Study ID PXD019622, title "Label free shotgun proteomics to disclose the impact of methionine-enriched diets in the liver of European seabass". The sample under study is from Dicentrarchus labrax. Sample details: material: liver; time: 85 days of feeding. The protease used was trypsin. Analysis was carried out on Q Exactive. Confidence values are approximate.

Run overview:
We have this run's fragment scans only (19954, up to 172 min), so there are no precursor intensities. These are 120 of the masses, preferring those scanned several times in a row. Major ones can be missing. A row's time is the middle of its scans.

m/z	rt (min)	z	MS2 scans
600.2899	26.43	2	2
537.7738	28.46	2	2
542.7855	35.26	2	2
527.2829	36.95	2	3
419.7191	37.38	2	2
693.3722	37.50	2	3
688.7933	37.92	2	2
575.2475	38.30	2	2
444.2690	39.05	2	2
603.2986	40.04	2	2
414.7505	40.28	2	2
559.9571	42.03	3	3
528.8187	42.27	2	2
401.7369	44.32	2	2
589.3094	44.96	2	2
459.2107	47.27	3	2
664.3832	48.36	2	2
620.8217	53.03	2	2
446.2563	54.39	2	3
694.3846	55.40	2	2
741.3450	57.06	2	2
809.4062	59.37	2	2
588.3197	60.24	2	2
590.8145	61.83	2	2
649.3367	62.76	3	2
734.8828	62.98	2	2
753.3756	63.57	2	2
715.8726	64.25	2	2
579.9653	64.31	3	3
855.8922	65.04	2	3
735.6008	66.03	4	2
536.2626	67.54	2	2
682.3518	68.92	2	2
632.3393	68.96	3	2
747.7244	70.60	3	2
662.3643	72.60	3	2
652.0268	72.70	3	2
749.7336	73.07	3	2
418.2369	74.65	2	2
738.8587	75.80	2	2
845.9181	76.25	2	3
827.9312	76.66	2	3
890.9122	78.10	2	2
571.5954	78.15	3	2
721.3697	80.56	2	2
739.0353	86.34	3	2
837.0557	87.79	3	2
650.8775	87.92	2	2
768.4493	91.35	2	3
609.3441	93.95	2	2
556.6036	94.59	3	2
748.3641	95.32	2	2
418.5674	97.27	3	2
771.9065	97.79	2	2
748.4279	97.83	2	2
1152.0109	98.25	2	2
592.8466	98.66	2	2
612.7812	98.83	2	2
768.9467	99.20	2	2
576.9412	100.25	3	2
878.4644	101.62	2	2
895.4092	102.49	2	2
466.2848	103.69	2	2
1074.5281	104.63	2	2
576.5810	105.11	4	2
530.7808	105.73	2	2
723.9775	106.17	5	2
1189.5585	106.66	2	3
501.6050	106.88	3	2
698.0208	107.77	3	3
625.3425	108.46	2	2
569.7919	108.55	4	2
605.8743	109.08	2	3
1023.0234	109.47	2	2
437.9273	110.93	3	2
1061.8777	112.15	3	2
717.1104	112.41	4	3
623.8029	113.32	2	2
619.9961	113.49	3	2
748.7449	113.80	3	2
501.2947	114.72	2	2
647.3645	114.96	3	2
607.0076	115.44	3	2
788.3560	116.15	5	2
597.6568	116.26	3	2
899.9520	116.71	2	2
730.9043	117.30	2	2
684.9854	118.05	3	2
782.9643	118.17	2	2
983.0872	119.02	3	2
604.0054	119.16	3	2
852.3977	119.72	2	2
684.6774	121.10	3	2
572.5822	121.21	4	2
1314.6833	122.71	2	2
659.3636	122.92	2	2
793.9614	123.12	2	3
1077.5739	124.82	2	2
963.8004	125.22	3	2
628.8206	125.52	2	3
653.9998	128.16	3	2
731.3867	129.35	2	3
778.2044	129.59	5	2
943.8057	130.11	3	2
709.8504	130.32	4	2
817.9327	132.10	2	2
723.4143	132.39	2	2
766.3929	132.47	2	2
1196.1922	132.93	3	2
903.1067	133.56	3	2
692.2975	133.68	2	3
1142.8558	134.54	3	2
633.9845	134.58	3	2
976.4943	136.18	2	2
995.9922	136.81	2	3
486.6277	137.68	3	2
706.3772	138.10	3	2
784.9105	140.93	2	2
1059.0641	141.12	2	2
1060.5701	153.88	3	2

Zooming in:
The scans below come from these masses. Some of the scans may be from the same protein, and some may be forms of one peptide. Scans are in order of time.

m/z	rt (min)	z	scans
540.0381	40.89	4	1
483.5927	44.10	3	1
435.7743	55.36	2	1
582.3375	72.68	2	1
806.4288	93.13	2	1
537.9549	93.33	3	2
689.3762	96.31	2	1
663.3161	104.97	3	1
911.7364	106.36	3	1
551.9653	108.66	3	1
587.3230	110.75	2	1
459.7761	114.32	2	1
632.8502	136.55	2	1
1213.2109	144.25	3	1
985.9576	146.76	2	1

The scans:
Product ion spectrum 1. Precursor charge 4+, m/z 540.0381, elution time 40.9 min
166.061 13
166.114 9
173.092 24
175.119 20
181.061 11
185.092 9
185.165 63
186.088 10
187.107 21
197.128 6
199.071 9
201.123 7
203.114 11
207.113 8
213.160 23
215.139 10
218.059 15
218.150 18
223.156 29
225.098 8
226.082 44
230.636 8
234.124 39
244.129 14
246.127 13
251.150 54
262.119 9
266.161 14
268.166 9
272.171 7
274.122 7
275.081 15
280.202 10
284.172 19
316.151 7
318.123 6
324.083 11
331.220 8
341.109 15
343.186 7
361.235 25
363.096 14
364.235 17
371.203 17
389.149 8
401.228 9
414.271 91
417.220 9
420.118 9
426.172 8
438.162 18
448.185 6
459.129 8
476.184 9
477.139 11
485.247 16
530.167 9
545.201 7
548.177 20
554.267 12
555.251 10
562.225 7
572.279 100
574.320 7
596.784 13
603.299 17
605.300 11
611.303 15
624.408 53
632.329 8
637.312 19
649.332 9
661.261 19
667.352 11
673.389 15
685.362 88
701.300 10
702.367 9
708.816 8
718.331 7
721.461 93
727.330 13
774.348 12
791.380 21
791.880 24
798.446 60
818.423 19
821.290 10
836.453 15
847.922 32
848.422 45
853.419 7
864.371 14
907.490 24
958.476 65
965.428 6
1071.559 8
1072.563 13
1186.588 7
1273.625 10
Peak annotations:
m/z 175.119: y1 +R
m/z 331.220: y2 +R
m/z 166.114: y2^2+
m/z 230.636: y3^2+ +E
m/z 853.419: y6 +YTE
m/z 605.300: y9^2+ +QVE
m/z 727.330: y11^2+ +ED
m/z 791.380: y12^2+ +K
m/z 847.922: y13^2+ +L
m/z 611.303: y14^3+ +H
m/z 213.160: b2 +VI
m/z 572.279: y4-NH3
m/z 965.428: y7-NH3
m/z 596.784: y9-NH3^2+
m/z 718.331: y11-H2O^2+
m/z 185.165: a2
m/z 791.880: y12^2+ M+1
m/z 848.422: y13^2+ M+1
Best match: VILHLKEDQVEYTEERR
Confidence in the match: almost certain, 99%

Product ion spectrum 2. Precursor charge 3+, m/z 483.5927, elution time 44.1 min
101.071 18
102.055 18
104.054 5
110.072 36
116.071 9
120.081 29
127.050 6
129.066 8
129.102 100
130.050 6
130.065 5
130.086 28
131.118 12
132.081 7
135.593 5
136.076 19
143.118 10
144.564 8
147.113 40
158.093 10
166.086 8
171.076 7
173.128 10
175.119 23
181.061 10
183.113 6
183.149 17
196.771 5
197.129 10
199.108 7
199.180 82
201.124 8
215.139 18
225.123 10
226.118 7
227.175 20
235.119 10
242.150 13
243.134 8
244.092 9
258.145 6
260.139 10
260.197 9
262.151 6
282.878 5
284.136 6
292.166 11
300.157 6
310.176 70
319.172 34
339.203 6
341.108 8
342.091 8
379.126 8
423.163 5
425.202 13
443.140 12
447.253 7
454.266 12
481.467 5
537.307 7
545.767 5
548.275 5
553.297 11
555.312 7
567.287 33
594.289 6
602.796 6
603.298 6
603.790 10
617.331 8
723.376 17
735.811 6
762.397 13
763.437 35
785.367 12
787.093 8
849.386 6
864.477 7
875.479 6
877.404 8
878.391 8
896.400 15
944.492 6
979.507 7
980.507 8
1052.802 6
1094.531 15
Peak annotations:
m/z 147.113: y1 +K
m/z 310.176: y2 +Y
m/z 425.202: y3 +D
m/z 553.297: y4 +K
m/z 763.437: y6 +PI
m/z 864.477: y7 +T
m/z 979.507: y8 +D
m/z 1094.531: y9 +D
m/z 227.175: b2 +IL
m/z 129.102: y1-H2O
m/z 130.086: y1-NH3
m/z 292.166: y2-H2O
m/z 602.796: y10-H2O^2+
m/z 199.180: a2
m/z 454.266: internal-PIKD
m/z 617.331: internal-PIKDY
m/z 101.071: Imm-Q
m/z 136.076: Imm-Y
m/z 603.298: y10-H2O^2+ M+1
m/z 980.507: y8 M+1
Best match: ILQDDTPIKDYK
Confidence in the match: almost certain, 99%

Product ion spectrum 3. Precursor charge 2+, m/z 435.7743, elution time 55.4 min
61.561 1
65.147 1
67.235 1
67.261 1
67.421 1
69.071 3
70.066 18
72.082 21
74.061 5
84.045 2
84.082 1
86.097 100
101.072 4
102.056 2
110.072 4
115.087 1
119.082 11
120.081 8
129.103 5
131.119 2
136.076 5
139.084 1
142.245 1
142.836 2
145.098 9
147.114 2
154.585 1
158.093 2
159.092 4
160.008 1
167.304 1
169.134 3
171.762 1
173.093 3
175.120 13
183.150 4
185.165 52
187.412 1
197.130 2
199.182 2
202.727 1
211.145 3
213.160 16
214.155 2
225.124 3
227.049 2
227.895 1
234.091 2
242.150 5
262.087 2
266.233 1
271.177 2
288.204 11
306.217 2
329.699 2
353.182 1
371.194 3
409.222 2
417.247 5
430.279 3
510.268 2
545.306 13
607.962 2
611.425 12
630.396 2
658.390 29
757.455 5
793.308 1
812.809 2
Peak annotations:
m/z 175.120: y1 +R
m/z 288.204: y2 +L
m/z 417.247: y3 +E
m/z 545.306: y4 +Q
m/z 658.390: y5 +L
m/z 329.699: y5^2+
m/z 757.455: y6 +V
m/z 213.160: b2 +IV
m/z 158.093: y1-NH3
m/z 271.177: y2-NH3
m/z 185.165: a2
m/z 214.155: internal-LQ-CO
m/z 242.150: internal-LQ
m/z 353.182: internal-LQE-H2O
m/z 371.194: internal-LQE
m/z 72.082: Imm-V
m/z 84.045: Imm-E-H2O
m/z 86.097: Imm-L/I
m/z 101.072: Imm-Q
m/z 102.056: Imm-E
Best match: IVLQELR
Confidence in the match: more likely than not, 75%
Lower-ranked matches: LVLQELR, less likely, 20%
The sequence fits with Ile and with Leu.

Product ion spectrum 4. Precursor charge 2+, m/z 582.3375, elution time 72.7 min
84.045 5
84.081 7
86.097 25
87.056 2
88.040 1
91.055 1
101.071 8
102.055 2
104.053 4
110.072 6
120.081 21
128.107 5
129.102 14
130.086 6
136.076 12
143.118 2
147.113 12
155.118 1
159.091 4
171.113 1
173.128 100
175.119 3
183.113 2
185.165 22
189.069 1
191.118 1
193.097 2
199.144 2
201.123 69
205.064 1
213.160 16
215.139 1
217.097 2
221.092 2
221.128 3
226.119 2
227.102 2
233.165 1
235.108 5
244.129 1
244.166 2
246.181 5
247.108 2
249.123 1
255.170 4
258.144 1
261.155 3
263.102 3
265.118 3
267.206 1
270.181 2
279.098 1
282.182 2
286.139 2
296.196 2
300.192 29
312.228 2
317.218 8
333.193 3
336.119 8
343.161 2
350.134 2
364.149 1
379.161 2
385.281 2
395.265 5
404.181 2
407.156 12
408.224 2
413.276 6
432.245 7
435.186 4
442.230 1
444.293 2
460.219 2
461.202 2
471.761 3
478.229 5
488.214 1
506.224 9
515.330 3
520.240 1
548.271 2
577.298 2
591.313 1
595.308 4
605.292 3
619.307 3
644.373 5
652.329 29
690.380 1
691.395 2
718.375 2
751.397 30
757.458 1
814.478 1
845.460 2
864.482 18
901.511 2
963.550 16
Peak annotations:
m/z 147.113: y1 +K
m/z 246.181: y2 +V
m/z 317.218: y3 +A
m/z 432.245: y4 +D
m/z 595.308: y5 +Y
m/z 652.329: y6 +G
m/z 751.397: y7 +V
m/z 864.482: y8 +L
m/z 963.550: y9 +V
m/z 201.123: b2 +TV
m/z 300.192: b3 +V
m/z 413.276: b4 +L
m/z 129.102: y1-H2O
m/z 130.086: y1-NH3
m/z 577.298: y5-H2O
m/z 183.113: b2-H2O
m/z 282.182: b3-H2O
m/z 395.265: b4-H2O
m/z 173.128: a2
m/z 385.281: a4
m/z 143.118: internal-AV-CO
m/z 171.113: internal-AV
m/z 185.165: internal-VL-CO
m/z 193.097: internal-GY-CO
m/z 199.144: internal-VV
m/z 213.160: internal-VL
m/z 221.092: internal-GY
m/z 270.181: internal-LVG
m/z 279.098: internal-YD
m/z 286.139: internal-DAV
m/z 312.228: internal-VVL
m/z 336.119: internal-GYD
m/z 350.134: internal-YDA
m/z 407.156: internal-GYDA
m/z 435.186: internal-VGYD
m/z 84.081: Imm-K-NH3
m/z 86.097: Imm-L/I
m/z 88.040: Imm-D
m/z 136.076: Imm-Y
Best match: TVVLVGYDAVK
Confidence in the match: almost certain, 99%

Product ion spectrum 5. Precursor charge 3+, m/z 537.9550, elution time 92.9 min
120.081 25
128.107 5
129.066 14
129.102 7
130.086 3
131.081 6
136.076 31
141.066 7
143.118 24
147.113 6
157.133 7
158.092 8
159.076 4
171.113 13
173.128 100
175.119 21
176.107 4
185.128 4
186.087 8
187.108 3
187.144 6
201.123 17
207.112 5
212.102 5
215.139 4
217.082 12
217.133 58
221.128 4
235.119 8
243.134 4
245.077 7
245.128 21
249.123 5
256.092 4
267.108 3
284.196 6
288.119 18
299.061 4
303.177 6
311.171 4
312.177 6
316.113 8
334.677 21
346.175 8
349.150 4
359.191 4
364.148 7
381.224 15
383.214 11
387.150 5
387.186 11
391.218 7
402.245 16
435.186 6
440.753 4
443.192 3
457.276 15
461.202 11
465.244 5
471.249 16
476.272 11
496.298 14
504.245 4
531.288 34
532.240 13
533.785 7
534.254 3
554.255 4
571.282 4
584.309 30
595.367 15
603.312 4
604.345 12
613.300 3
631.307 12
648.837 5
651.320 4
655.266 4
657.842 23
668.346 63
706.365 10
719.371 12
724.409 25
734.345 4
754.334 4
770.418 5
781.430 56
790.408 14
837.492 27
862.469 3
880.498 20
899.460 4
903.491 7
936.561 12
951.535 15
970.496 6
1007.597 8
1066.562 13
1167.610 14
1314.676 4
Peak annotations:
m/z 175.119: y1 +R
m/z 303.177: y2 +Q
m/z 402.245: y3 +V
m/z 531.288: y4 +E
m/z 668.346: y5 +H
m/z 334.677: y5^2+
m/z 781.430: y6 +I
m/z 391.218: y6^2+
m/z 880.498: y7 +V
m/z 440.753: y7^2+
m/z 951.535: y8 +A
m/z 476.272: y8^2+
m/z 1066.562: y9 +D
m/z 533.785: y9^2+
m/z 1167.610: y10 +T
m/z 584.309: y10^2+
m/z 1314.676: y11 +F
m/z 657.842: y11^2+
m/z 706.365: y12^2+ +P
m/z 471.249: y12^3+
m/z 201.123: b2 +SL
m/z 719.371: b13^2+
m/z 158.092: y1-NH3
m/z 651.320: y5-NH3
m/z 648.837: y11-H2O^2+
m/z 173.128: a2
m/z 143.118: internal-AV-CO
m/z 171.113: internal-AV
m/z 217.082: internal-TD
m/z 217.133: internal-PF-CO
m/z 221.128: internal-FT-CO
m/z 245.128: internal-PF
m/z 249.123: internal-FT
m/z 267.108: internal-HE
m/z 284.196: internal-AVI
m/z 288.119: internal-TDA
m/z 346.175: internal-PFT
m/z 364.148: internal-FTD
m/z 387.186: internal-TDAV
m/z 435.186: internal-FTDA
m/z 461.202: internal-PFTD
m/z 532.240: internal-PFTDA
m/z 631.307: internal-PFTDAV
m/z 120.081: Imm-F
Best match: SLPFTDAVIHEVQR
Confidence in the match: almost certain, 99%
Apparently also in the isolation window: GAGTDEAAVIEVLAHR/3 at m/z 536.95, with b2 129.066, b3 186.087, y2 312.177, y3 383.214, y4 496.298, y5 595.367, y6 724.409, y7 837.492, y8 936.561, y9 1007.597

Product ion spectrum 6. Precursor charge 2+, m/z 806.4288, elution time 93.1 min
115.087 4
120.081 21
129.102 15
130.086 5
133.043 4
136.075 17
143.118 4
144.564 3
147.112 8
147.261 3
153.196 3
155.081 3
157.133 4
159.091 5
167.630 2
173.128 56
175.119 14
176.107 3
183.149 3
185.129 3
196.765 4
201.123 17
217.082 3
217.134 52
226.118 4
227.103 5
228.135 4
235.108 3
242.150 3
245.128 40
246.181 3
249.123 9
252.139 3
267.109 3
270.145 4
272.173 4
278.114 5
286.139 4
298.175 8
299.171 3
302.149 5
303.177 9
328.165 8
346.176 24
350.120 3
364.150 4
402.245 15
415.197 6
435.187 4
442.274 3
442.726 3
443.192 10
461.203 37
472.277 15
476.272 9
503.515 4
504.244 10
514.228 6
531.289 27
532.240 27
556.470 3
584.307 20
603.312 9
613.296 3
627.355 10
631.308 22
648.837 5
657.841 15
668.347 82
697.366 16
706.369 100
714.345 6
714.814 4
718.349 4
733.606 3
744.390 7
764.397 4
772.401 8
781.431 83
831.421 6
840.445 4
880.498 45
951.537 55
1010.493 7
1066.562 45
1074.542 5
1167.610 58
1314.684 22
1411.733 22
Same neutral mass as scan 5, at another charge and at about the same time. The peaks in common include that scan's y8, y8^2+, y9, y10, y10^2+, y11, y11^2+ and y12^2+.
Peak annotations:
m/z 175.119: y1 +R
m/z 303.177: y2 +Q
m/z 402.245: y3 +V
m/z 531.289: y4 +E
m/z 668.347: y5 +H
m/z 781.431: y6 +I
m/z 880.498: y7 +V
m/z 951.537: y8 +A
m/z 476.272: y8^2+
m/z 1066.562: y9 +D
m/z 1167.610: y10 +T
m/z 584.307: y10^2+
m/z 1314.684: y11 +F
m/z 657.841: y11^2+
m/z 1411.733: y12 +P
m/z 706.369: y12^2+
m/z 201.123: b2 +SL
m/z 298.175: b3 +P
m/z 831.421: b8
m/z 764.397: y6-NH3
m/z 648.837: y11-H2O^2+
m/z 697.366: y12-H2O^2+
m/z 714.345: b7-H2O
m/z 173.128: a2
m/z 217.082: internal-TD
m/z 217.134: internal-PF-CO
m/z 228.135: internal-VQ
m/z 245.128: internal-PF
m/z 249.123: internal-FT
m/z 267.109: internal-HE
m/z 286.139: internal-DAV
m/z 328.165: internal-PFT-H2O
m/z 346.176: internal-PFT
m/z 364.150: internal-FTD
m/z 435.187: internal-FTDA
m/z 461.203: internal-PFTD
m/z 532.240: internal-PFTDA
m/z 631.308: internal-PFTDAV
m/z 120.081: Imm-F
Best match: SLPFTDAVIHEVQR
Confidence in the match: almost certain, 99%

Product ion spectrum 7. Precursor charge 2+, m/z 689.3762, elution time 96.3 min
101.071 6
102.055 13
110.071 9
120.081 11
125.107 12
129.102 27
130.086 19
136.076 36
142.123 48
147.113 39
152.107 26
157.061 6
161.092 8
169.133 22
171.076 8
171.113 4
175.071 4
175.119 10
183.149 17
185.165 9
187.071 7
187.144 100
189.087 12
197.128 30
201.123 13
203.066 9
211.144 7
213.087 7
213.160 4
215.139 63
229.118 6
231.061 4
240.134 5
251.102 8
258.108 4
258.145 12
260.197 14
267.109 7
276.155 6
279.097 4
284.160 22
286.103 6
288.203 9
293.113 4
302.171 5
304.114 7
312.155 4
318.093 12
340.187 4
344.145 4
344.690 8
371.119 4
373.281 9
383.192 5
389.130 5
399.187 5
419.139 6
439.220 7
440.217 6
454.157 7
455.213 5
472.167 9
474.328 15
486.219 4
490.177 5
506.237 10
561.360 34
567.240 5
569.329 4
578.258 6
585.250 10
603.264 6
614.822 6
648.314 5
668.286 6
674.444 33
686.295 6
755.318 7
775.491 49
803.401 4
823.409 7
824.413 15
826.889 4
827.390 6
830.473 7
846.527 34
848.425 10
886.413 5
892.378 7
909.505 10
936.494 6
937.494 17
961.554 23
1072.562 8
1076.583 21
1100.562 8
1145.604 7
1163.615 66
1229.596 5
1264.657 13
Peak annotations:
m/z 147.113: y1 +K
m/z 260.197: y2 +L
m/z 373.281: y3 +L
m/z 474.328: y4 +T
m/z 561.360: y5 +S
m/z 674.444: y6 +L
m/z 775.491: y7 +T
m/z 846.527: y8 +A
m/z 961.554: y9 +D
m/z 1076.583: y10 +D
m/z 1163.615: y11 +S
m/z 1264.657: y12 +T
m/z 215.139: b2 +LT
m/z 302.171: b3 +S
m/z 603.264: b6 +DDA
m/z 129.102: y1-H2O
m/z 130.086: y1-NH3
m/z 1145.604: y11-H2O
m/z 197.128: b2-H2O
m/z 284.160: b3-H2O
m/z 399.187: b4-H2O
m/z 585.250: b6-H2O
m/z 686.295: b7-H2O
m/z 886.413: b9-H2O
m/z 187.144: a2
m/z 161.092: internal-TS-CO
m/z 171.076: internal-TS-H2O
m/z 175.071: internal-SD-CO
m/z 187.071: internal-DA
m/z 189.087: internal-TS
m/z 201.123: internal-LS
m/z 203.066: internal-SD
m/z 231.061: internal-DD
m/z 286.103: internal-TSD-H2O
m/z 304.114: internal-TSD
m/z 318.093: internal-SDD
m/z 389.130: internal-SDDA
m/z 419.139: internal-TSDD
Best match: LTSDDATLSTLLK
Confidence in the match: almost certain, 99%

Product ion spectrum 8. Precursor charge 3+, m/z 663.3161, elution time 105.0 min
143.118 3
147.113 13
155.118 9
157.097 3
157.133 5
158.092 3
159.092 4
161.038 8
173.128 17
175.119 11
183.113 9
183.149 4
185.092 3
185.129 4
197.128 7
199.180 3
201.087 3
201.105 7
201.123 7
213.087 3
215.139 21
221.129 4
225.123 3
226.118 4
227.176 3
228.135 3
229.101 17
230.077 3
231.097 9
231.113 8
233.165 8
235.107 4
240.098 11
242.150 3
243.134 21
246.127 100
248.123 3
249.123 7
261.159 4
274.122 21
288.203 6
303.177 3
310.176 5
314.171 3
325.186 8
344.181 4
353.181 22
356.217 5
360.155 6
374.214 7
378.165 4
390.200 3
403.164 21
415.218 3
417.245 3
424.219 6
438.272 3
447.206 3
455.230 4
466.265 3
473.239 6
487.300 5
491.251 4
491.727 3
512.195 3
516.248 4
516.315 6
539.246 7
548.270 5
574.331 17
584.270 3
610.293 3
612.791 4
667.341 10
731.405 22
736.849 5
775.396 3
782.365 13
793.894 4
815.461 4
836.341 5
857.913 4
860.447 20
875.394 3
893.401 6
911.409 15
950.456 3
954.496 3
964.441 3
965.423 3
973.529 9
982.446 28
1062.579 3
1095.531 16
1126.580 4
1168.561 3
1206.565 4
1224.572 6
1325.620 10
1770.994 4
Peak annotations:
m/z 147.113: y1 +K
m/z 310.176: y2 +Y
m/z 424.219: y3 +N
m/z 539.246: y4 +D
m/z 667.341: y5 +K
m/z 782.365: y6 +D
m/z 911.409: y7 +E
m/z 982.446: y8 +A
m/z 491.727: y8^2+
m/z 1095.531: y9 +L
m/z 548.270: y9^2+
m/z 1224.572: y10 +E
m/z 612.791: y10^2+
m/z 1325.620: y11 +T
m/z 736.849: y12^2+ +F
m/z 857.913: y14^2+ +EL
m/z 274.122: b2 +C(+57.02)L
m/z 403.164: b3 +E
m/z 516.248: b4 +L
m/z 893.401: b7 +FTE
m/z 1206.565: b10 +LAE
m/z 447.206: y7-H2O^2+
m/z 964.441: y8-H2O
m/z 965.423: y8-NH3
m/z 875.394: b7-H2O
m/z 246.127: a2
m/z 157.133: internal-LA-CO
m/z 185.129: internal-LA
m/z 201.087: internal-AE
m/z 213.087: internal-TE-H2O
m/z 215.139: internal-LE-CO
m/z 221.129: internal-FT-CO
m/z 225.123: internal-LE-H2O
m/z 230.077: internal-DN
m/z 231.097: internal-TE
m/z 231.113: internal-FT-H2O
m/z 233.165: internal-LF-CO
m/z 243.134: internal-LE
m/z 249.123: internal-FT
m/z 261.159: internal-LF
m/z 314.171: internal-ELA
m/z 344.181: internal-TEL
m/z 356.217: internal-LEL
m/z 360.155: internal-FTE-H2O
m/z 378.165: internal-FTE
m/z 390.200: internal-ELF
m/z 415.218: internal-TELA
m/z 491.251: internal-ELFT
Best match: C(+57.02)LELFTELAEDKDNYK
Confidence in the match: almost certain, 99%

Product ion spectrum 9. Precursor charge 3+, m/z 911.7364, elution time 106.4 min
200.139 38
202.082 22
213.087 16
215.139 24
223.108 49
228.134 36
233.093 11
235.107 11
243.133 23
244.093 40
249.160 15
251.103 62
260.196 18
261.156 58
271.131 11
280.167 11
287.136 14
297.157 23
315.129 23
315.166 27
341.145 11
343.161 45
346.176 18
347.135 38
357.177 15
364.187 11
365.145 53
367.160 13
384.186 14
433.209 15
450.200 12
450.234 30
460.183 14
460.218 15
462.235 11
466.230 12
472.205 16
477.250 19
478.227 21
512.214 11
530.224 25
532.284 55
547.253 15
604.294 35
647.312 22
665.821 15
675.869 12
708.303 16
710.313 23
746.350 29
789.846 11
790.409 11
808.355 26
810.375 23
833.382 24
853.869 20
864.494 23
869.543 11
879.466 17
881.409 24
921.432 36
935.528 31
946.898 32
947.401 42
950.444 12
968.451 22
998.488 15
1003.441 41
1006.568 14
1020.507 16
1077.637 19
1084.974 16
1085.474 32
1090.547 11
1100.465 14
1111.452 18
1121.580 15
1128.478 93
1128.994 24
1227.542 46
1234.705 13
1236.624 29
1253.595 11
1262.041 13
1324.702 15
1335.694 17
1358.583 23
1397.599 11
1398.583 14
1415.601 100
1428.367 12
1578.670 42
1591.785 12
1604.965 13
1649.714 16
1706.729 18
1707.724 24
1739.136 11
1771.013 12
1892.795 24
Peak annotations:
m/z 261.156: y2 +NK
m/z 532.284: y4 +RD
m/z 647.312: y5 +D
m/z 810.375: y6 +Y
m/z 881.409: y7 +A
m/z 968.451: y8 +S
m/z 1128.478: y9 +C(+57.02)
m/z 1227.542: y10 +V
m/z 1358.583: y11 +M
m/z 1415.601: y12 +G
m/z 708.303: y12^2+
m/z 1578.670: y13 +Y
m/z 1649.714: y14 +A
m/z 1706.729: y15 +G
m/z 853.869: y15^2+
m/z 1892.795: y17 +GE
m/z 946.898: y17^2+
m/z 1003.441: y18^2+ +I
m/z 1084.974: y19^2+ +Y
m/z 251.103: b2 +YS
m/z 365.145: b3 +N
m/z 478.227: b4 +L
m/z 1111.452: y9-NH3
m/z 1397.599: y12-H2O
m/z 1398.583: y12-NH3
m/z 233.093: b2-H2O
m/z 347.135: b3-H2O
m/z 460.218: b4-H2O
m/z 547.253: b5-H2O
m/z 710.313: b6-H2O
m/z 223.108: a2
m/z 450.234: a4
m/z 200.139: internal-NL-CO
m/z 202.082: internal-SN
m/z 228.134: internal-NL
m/z 235.107: internal-AY
m/z 244.093: internal-GEG
m/z 297.157: internal-SNL-H2O
m/z 315.129: internal-GEGA
m/z 315.166: internal-SNL
m/z 346.176: internal-LSY-H2O
m/z 357.177: internal-IGEG
m/z 364.187: internal-LSY
m/z 947.401: y17^2+ M+1
m/z 1085.474: y19^2+ M+1
m/z 1707.724: y15 M+1
Best match: YSNLSYIGEGAYGMVC(+57.02)SAYDRDNK
Confidence in the match: almost certain, 99%

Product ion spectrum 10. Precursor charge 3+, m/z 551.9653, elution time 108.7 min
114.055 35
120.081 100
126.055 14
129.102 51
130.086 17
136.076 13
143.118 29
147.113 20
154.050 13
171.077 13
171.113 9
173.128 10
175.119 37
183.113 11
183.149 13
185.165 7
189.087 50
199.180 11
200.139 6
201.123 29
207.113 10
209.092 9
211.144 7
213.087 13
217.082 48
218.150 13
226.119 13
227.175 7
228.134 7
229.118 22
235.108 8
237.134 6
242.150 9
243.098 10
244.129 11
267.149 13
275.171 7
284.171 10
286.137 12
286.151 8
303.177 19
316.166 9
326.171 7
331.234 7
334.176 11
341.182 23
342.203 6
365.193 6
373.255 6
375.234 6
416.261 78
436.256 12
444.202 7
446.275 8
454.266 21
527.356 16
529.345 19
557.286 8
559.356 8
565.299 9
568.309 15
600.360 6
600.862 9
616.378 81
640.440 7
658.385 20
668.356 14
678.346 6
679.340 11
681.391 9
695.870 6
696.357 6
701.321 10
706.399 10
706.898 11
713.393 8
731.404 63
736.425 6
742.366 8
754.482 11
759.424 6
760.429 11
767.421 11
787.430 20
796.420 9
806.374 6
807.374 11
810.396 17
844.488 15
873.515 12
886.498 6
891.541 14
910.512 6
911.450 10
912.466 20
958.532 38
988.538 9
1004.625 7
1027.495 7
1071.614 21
Peak annotations:
m/z 175.119: y1 +R
m/z 303.177: y2 +Q
m/z 416.261: y3 +I
m/z 529.345: y4 +I
m/z 616.378: y5 +S
m/z 731.404: y6 +D
m/z 844.488: y7 +I
m/z 958.532: y8 +N
m/z 1071.614: y9 +L
m/z 600.360: y10^2+ +K
m/z 706.399: y12^2+ +PD
m/z 114.055: b1 +(+42.01)-A
m/z 243.098: b2 +E
m/z 696.357: b6
m/z 810.396: b7 +N
m/z 286.151: y2-NH3
m/z 713.393: y6-H2O
m/z 678.346: b6-H2O
m/z 341.182: internal-PDK
m/z 454.266: internal-PDKL
m/z 568.309: internal-PDKLN
m/z 681.391: internal-PDKLNI
m/z 600.862: y10^2+ M+1
m/z 706.898: y12^2+ M+1
Best match: (+42.01)-AEPDKLNIDSIIQR
Confidence in the match: almost certain, 99%
Apparently also in the isolation window: SEVSFVIHNLPVLAK/3 at m/z 551.65, with y1 147.113, b2 217.082, y2 218.150, y3 331.234, y5 527.356, y6 640.440, y7 754.482, y8 891.541, y9 1004.625

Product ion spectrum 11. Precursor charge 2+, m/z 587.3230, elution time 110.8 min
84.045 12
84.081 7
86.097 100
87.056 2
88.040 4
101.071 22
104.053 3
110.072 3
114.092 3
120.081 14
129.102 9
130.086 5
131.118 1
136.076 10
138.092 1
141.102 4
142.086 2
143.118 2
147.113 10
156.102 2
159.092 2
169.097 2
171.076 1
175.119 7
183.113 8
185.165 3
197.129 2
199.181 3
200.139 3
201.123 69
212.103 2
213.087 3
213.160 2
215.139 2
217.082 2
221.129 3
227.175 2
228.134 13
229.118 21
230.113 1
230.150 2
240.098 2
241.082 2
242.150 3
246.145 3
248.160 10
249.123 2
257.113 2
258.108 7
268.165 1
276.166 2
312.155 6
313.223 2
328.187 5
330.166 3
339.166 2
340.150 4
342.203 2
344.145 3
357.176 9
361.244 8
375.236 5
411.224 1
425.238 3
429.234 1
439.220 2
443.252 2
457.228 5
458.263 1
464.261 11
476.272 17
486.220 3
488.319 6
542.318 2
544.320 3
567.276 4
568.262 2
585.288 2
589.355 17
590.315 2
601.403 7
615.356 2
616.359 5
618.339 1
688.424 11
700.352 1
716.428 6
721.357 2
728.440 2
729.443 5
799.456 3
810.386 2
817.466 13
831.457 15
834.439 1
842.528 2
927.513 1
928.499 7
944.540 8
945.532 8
Peak annotations:
m/z 147.113: y1 +K
m/z 248.160: y2 +T
m/z 361.244: y3 +L
m/z 476.272: y4 +D
m/z 589.355: y5 +I
m/z 688.424: y6 +V
m/z 817.466: y7 +E
m/z 945.532: y8 +Q
m/z 229.118: b2 +DL
m/z 357.176: b3 +Q
m/z 486.220: b4 +E
m/z 585.288: b5 +V
m/z 129.102: y1-H2O
m/z 130.086: y1-NH3
m/z 230.150: y2-H2O
m/z 458.263: y4-H2O
m/z 799.456: y7-H2O
m/z 927.513: y8-H2O
m/z 928.499: y8-NH3
m/z 464.261: y8-H2O^2+
m/z 339.166: b3-H2O
m/z 340.150: b3-NH3
m/z 567.276: b5-H2O
m/z 568.262: b5-NH3
m/z 88.040: a1
m/z 201.123: a2
m/z 185.165: internal-VI-CO
m/z 197.129: internal-LT-H2O
m/z 213.160: internal-VI
m/z 215.139: internal-LT
m/z 230.113: internal-QE-CO
m/z 240.098: internal-QE-H2O
m/z 242.150: internal-LQ
m/z 258.108: internal-QE
m/z 312.155: internal-DLT-H2O
m/z 328.187: internal-VID
m/z 330.166: internal-DLT
m/z 342.203: internal-EVI
m/z 443.252: internal-IDLT
m/z 457.228: internal-EVID
m/z 84.045: Imm-E-H2O
m/z 84.081: Imm-K-NH3
m/z 86.097: Imm-L/I
m/z 101.071: Imm-Q
Best match: DLQEVIDLTK
Confidence in the match: almost certain, 99%
Apparently also in the isolation window: GGIIDDLIVTR/2 at m/z 586.34, with y1 175.119, b3 228.134, y2 276.166, y3 375.236, y4 488.319, y5 601.403, y6 716.428, y7 831.457, y8 944.540

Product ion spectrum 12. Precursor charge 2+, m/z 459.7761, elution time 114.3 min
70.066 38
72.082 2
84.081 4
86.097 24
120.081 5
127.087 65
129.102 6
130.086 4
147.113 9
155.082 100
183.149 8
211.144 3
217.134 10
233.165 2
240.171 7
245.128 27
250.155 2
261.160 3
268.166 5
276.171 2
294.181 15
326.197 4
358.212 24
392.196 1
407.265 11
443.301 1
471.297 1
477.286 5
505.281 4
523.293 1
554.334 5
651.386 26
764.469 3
Peak annotations:
m/z 147.113: y1 +K
m/z 294.181: y2 +F
m/z 407.265: y3 +L
m/z 554.334: y4 +F
m/z 651.386: y5 +P
m/z 326.197: y5^2+
m/z 764.469: y6 +L
m/z 155.082: b2 +GP
m/z 268.166: b3 +L
m/z 129.102: y1-H2O
m/z 130.086: y1-NH3
m/z 276.171: y2-H2O
m/z 250.155: b3-H2O
m/z 127.087: a2
m/z 240.171: a3
m/z 183.149: internal-PL-CO
m/z 211.144: internal-PL
m/z 217.134: internal-PF-CO
m/z 233.165: internal-FL-CO
m/z 245.128: internal-PF
m/z 261.160: internal-FL
m/z 358.212: internal-LPF
m/z 471.297: internal-LPFL
m/z 505.281: internal-PFLF
m/z 70.066: Imm-P
m/z 84.081: Imm-K-NH3
m/z 86.097: Imm-L/I
m/z 120.081: Imm-F
Best match: GPLPFLFK
Confidence in the match: almost certain, 99%

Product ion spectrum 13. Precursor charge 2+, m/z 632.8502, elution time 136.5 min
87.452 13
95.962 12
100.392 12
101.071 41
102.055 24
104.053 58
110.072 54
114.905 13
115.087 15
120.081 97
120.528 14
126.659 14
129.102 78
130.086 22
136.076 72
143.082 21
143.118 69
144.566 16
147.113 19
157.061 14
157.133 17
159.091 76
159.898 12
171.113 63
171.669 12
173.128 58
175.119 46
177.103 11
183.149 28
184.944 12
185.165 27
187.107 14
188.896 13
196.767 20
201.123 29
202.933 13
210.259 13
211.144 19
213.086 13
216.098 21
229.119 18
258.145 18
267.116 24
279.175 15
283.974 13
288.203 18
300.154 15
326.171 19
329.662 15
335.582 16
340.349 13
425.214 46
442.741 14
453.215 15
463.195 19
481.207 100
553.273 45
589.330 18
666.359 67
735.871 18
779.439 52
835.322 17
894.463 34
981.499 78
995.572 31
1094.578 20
Peak annotations:
m/z 175.119: y1 +R
m/z 425.214: y3 +SY
m/z 553.273: y4 +Q
m/z 666.359: y5 +L
m/z 779.439: y6 +L
m/z 894.463: y7 +D
m/z 981.499: y8 +S
m/z 1094.578: y9 +L
m/z 171.113: b2 +GL
m/z 143.118: a2
m/z 101.071: Imm-Q
m/z 136.076: Imm-Y
Best match: GLLSDLLQSYR
Confidence in the match: almost certain, 99%

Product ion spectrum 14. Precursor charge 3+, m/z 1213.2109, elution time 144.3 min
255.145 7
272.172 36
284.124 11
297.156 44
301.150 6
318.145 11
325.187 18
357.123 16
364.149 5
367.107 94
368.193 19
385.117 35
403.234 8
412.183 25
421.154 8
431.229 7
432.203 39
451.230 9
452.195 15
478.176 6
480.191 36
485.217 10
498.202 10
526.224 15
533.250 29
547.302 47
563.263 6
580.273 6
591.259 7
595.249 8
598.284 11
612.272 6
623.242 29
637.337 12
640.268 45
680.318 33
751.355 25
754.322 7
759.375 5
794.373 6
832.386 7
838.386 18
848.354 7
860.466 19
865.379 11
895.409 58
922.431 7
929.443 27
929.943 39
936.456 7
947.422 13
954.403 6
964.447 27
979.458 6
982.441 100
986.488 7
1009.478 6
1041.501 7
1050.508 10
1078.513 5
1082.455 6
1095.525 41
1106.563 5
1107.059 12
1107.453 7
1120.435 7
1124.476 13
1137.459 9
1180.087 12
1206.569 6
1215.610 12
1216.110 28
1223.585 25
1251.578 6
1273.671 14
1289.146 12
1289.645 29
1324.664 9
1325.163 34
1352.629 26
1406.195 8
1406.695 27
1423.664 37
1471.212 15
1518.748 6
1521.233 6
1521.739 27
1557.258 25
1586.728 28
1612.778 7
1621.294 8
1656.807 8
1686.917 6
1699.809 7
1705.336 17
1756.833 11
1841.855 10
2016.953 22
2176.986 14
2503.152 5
Peak annotations: none made
Best match: no confident match

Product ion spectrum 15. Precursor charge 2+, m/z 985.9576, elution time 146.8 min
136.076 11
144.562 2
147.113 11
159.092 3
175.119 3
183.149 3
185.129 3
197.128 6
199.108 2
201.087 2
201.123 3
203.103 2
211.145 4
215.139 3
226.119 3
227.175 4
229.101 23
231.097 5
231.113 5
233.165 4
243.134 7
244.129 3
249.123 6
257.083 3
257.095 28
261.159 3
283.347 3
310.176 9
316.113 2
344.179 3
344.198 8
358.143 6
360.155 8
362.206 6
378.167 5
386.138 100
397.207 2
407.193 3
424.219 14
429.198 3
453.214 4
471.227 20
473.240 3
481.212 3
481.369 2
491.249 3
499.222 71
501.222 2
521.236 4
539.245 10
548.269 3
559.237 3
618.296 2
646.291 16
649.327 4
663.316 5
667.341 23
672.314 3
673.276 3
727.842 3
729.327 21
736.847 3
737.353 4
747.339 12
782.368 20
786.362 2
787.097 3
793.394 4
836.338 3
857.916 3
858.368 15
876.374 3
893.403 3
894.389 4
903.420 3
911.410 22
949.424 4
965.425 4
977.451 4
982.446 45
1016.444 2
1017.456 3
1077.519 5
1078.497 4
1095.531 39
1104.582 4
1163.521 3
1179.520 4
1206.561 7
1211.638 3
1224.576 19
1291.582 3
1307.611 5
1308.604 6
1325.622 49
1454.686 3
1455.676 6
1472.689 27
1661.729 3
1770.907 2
Against scan 8, the neutral mass is about 17.03 Da lighter. The peaks in common include that scan's y7, y8, y9, y9^2+, y10, y11, y12^2+ and y14^2+. Moved by the same mass: scan 8's b2 to 257.095, b3 to 386.138, b4 to 499.222, b7 to 876.374.
Peak annotations:
m/z 147.113: y1 +K
m/z 310.176: y2 +Y
m/z 424.219: y3 +N
m/z 539.245: y4 +D
m/z 667.341: y5 +K
m/z 782.368: y6 +D
m/z 911.410: y7 +E
m/z 982.446: y8 +A
m/z 1095.531: y9 +L
m/z 548.269: y9^2+
m/z 1224.576: y10 +E
m/z 1325.622: y11 +T
m/z 663.316: y11^2+
m/z 1472.689: y12 +F
m/z 736.847: y12^2+
m/z 793.394: y13^2+ +L
m/z 857.916: y14^2+ +E
m/z 257.095: b2 +C(+39.99)L
m/z 386.138: b3 +E
m/z 499.222: b4 +L
m/z 646.291: b5 +F
m/z 747.339: b6 +T
m/z 876.374: b7 +E
m/z 1661.729: b14
m/z 407.193: y3-NH3
m/z 521.236: y4-H2O
m/z 649.327: y5-H2O
m/z 893.403: y7-H2O
m/z 894.389: y7-NH3
m/z 965.425: y8-NH3
m/z 1077.519: y9-H2O
m/z 1078.497: y9-NH3
m/z 1206.561: y10-H2O
m/z 1307.611: y11-H2O
m/z 1308.604: y11-NH3
m/z 1454.686: y12-H2O
m/z 1455.676: y12-NH3
m/z 727.842: y12-H2O^2+
m/z 481.212: b4-H2O
m/z 729.327: b6-H2O
m/z 858.368: b7-H2O
m/z 229.101: a2
m/z 358.143: a3
m/z 471.227: a4
m/z 618.296: a5
m/z 977.451: parent-NH3^2+
m/z 185.129: internal-LA
m/z 201.087: internal-AE
m/z 203.103: internal-TE-CO
m/z 215.139: internal-LE-CO
m/z 231.097: internal-TE
m/z 231.113: internal-FT-H2O
m/z 233.165: internal-LF-CO
m/z 243.134: internal-LE
m/z 244.129: internal-DK
m/z 249.123: internal-FT
m/z 261.159: internal-LF
m/z 316.113: internal-AED
m/z 344.179: internal-TEL
m/z 344.198: internal-LFT-H2O
m/z 360.155: internal-FTE-H2O
m/z 362.206: internal-LFT
m/z 378.167: internal-FTE
m/z 429.198: internal-LAED
m/z 491.249: internal-ELFT
m/z 136.076: Imm-Y
m/z 737.353: y12^2+ M+1
Best match: C(+39.99)LELFTELAEDKDNYK
Confidence in the match: more likely than not, 75%
Lower-ranked matches: other, less likely, 25%

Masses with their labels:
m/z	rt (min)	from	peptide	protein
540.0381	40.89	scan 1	VILHLKEDQVEYTEERR	a variant or close relative of Heat shock protein 90, alpha (cytosolic), class B member 1 (A0A8C4IHT6)
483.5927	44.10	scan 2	ILQDDTPIKDYK	rad23aa
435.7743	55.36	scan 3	IVLQELR (I or L uncertain)	Ubiquitin-conjugating enzyme E2 variant 2 (A0A8C4IRR3)
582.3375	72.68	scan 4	TVVLVGYDAVK	Cytochrome P450 2G1 (A0A8C4ENN1)
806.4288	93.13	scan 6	SLPFTDAVIHEVQR	Cytochrome P450 2G1 (A0A8C4ENN1)
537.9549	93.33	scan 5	SLPFTDAVIHEVQR	Cytochrome P450 2G1 (A0A8C4ENN1)
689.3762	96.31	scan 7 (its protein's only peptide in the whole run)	LTSDDATLSTLLK	cd34 (rests on one peptide)
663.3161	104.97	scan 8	C(+57.02)LELFTELAEDKDNYK	a variant or close relative of Heat shock protein 90, alpha (cytosolic), class B member 1 (A0A8C4IHT6)
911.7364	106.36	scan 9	YSNLSYIGEGAYGMVC(+57.02)SAYDRDNK	mapk1
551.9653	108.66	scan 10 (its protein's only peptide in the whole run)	(+42.01)-AEPDKLNIDSIIQR	Serine/threonine-protein phosphatase (A0A8C4EPW8) (rests on one peptide)
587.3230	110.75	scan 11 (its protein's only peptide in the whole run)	DLQEVIDLTK	Survival motor neuron domain containing 1 (A0A8P4KHD0) (rests on one peptide)
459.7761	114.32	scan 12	GPLPFLFK	Cytochrome P450 2G1 (A0A8C4ENN1)
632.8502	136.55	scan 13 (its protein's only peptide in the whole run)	GLLSDLLQSYR	afap1l2 (rests on one peptide)
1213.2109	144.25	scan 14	unknown	-
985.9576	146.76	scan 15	C(+39.99)LELFTELAEDKDNYK (uncertain)	a variant or close relative of Heat shock protein 90, alpha (cytosolic), class B member 1 (A0A8C4IHT6), if the peptide is right

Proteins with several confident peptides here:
- Scans 1 and 8: 2 peptides of Heat shock protein 90, alpha (cytosolic), class B member 1 (A0A8C4IHT6) or of its close relatives. Scan 15 may belong here too.
- Scans 4, 5, 6 and 12: 3 peptides of Cytochrome P450 2G1 (LOC127363091, A0A8C4ENN1). These scans cover residues 73-83, 97-104 and 346-359 of its 492 residues.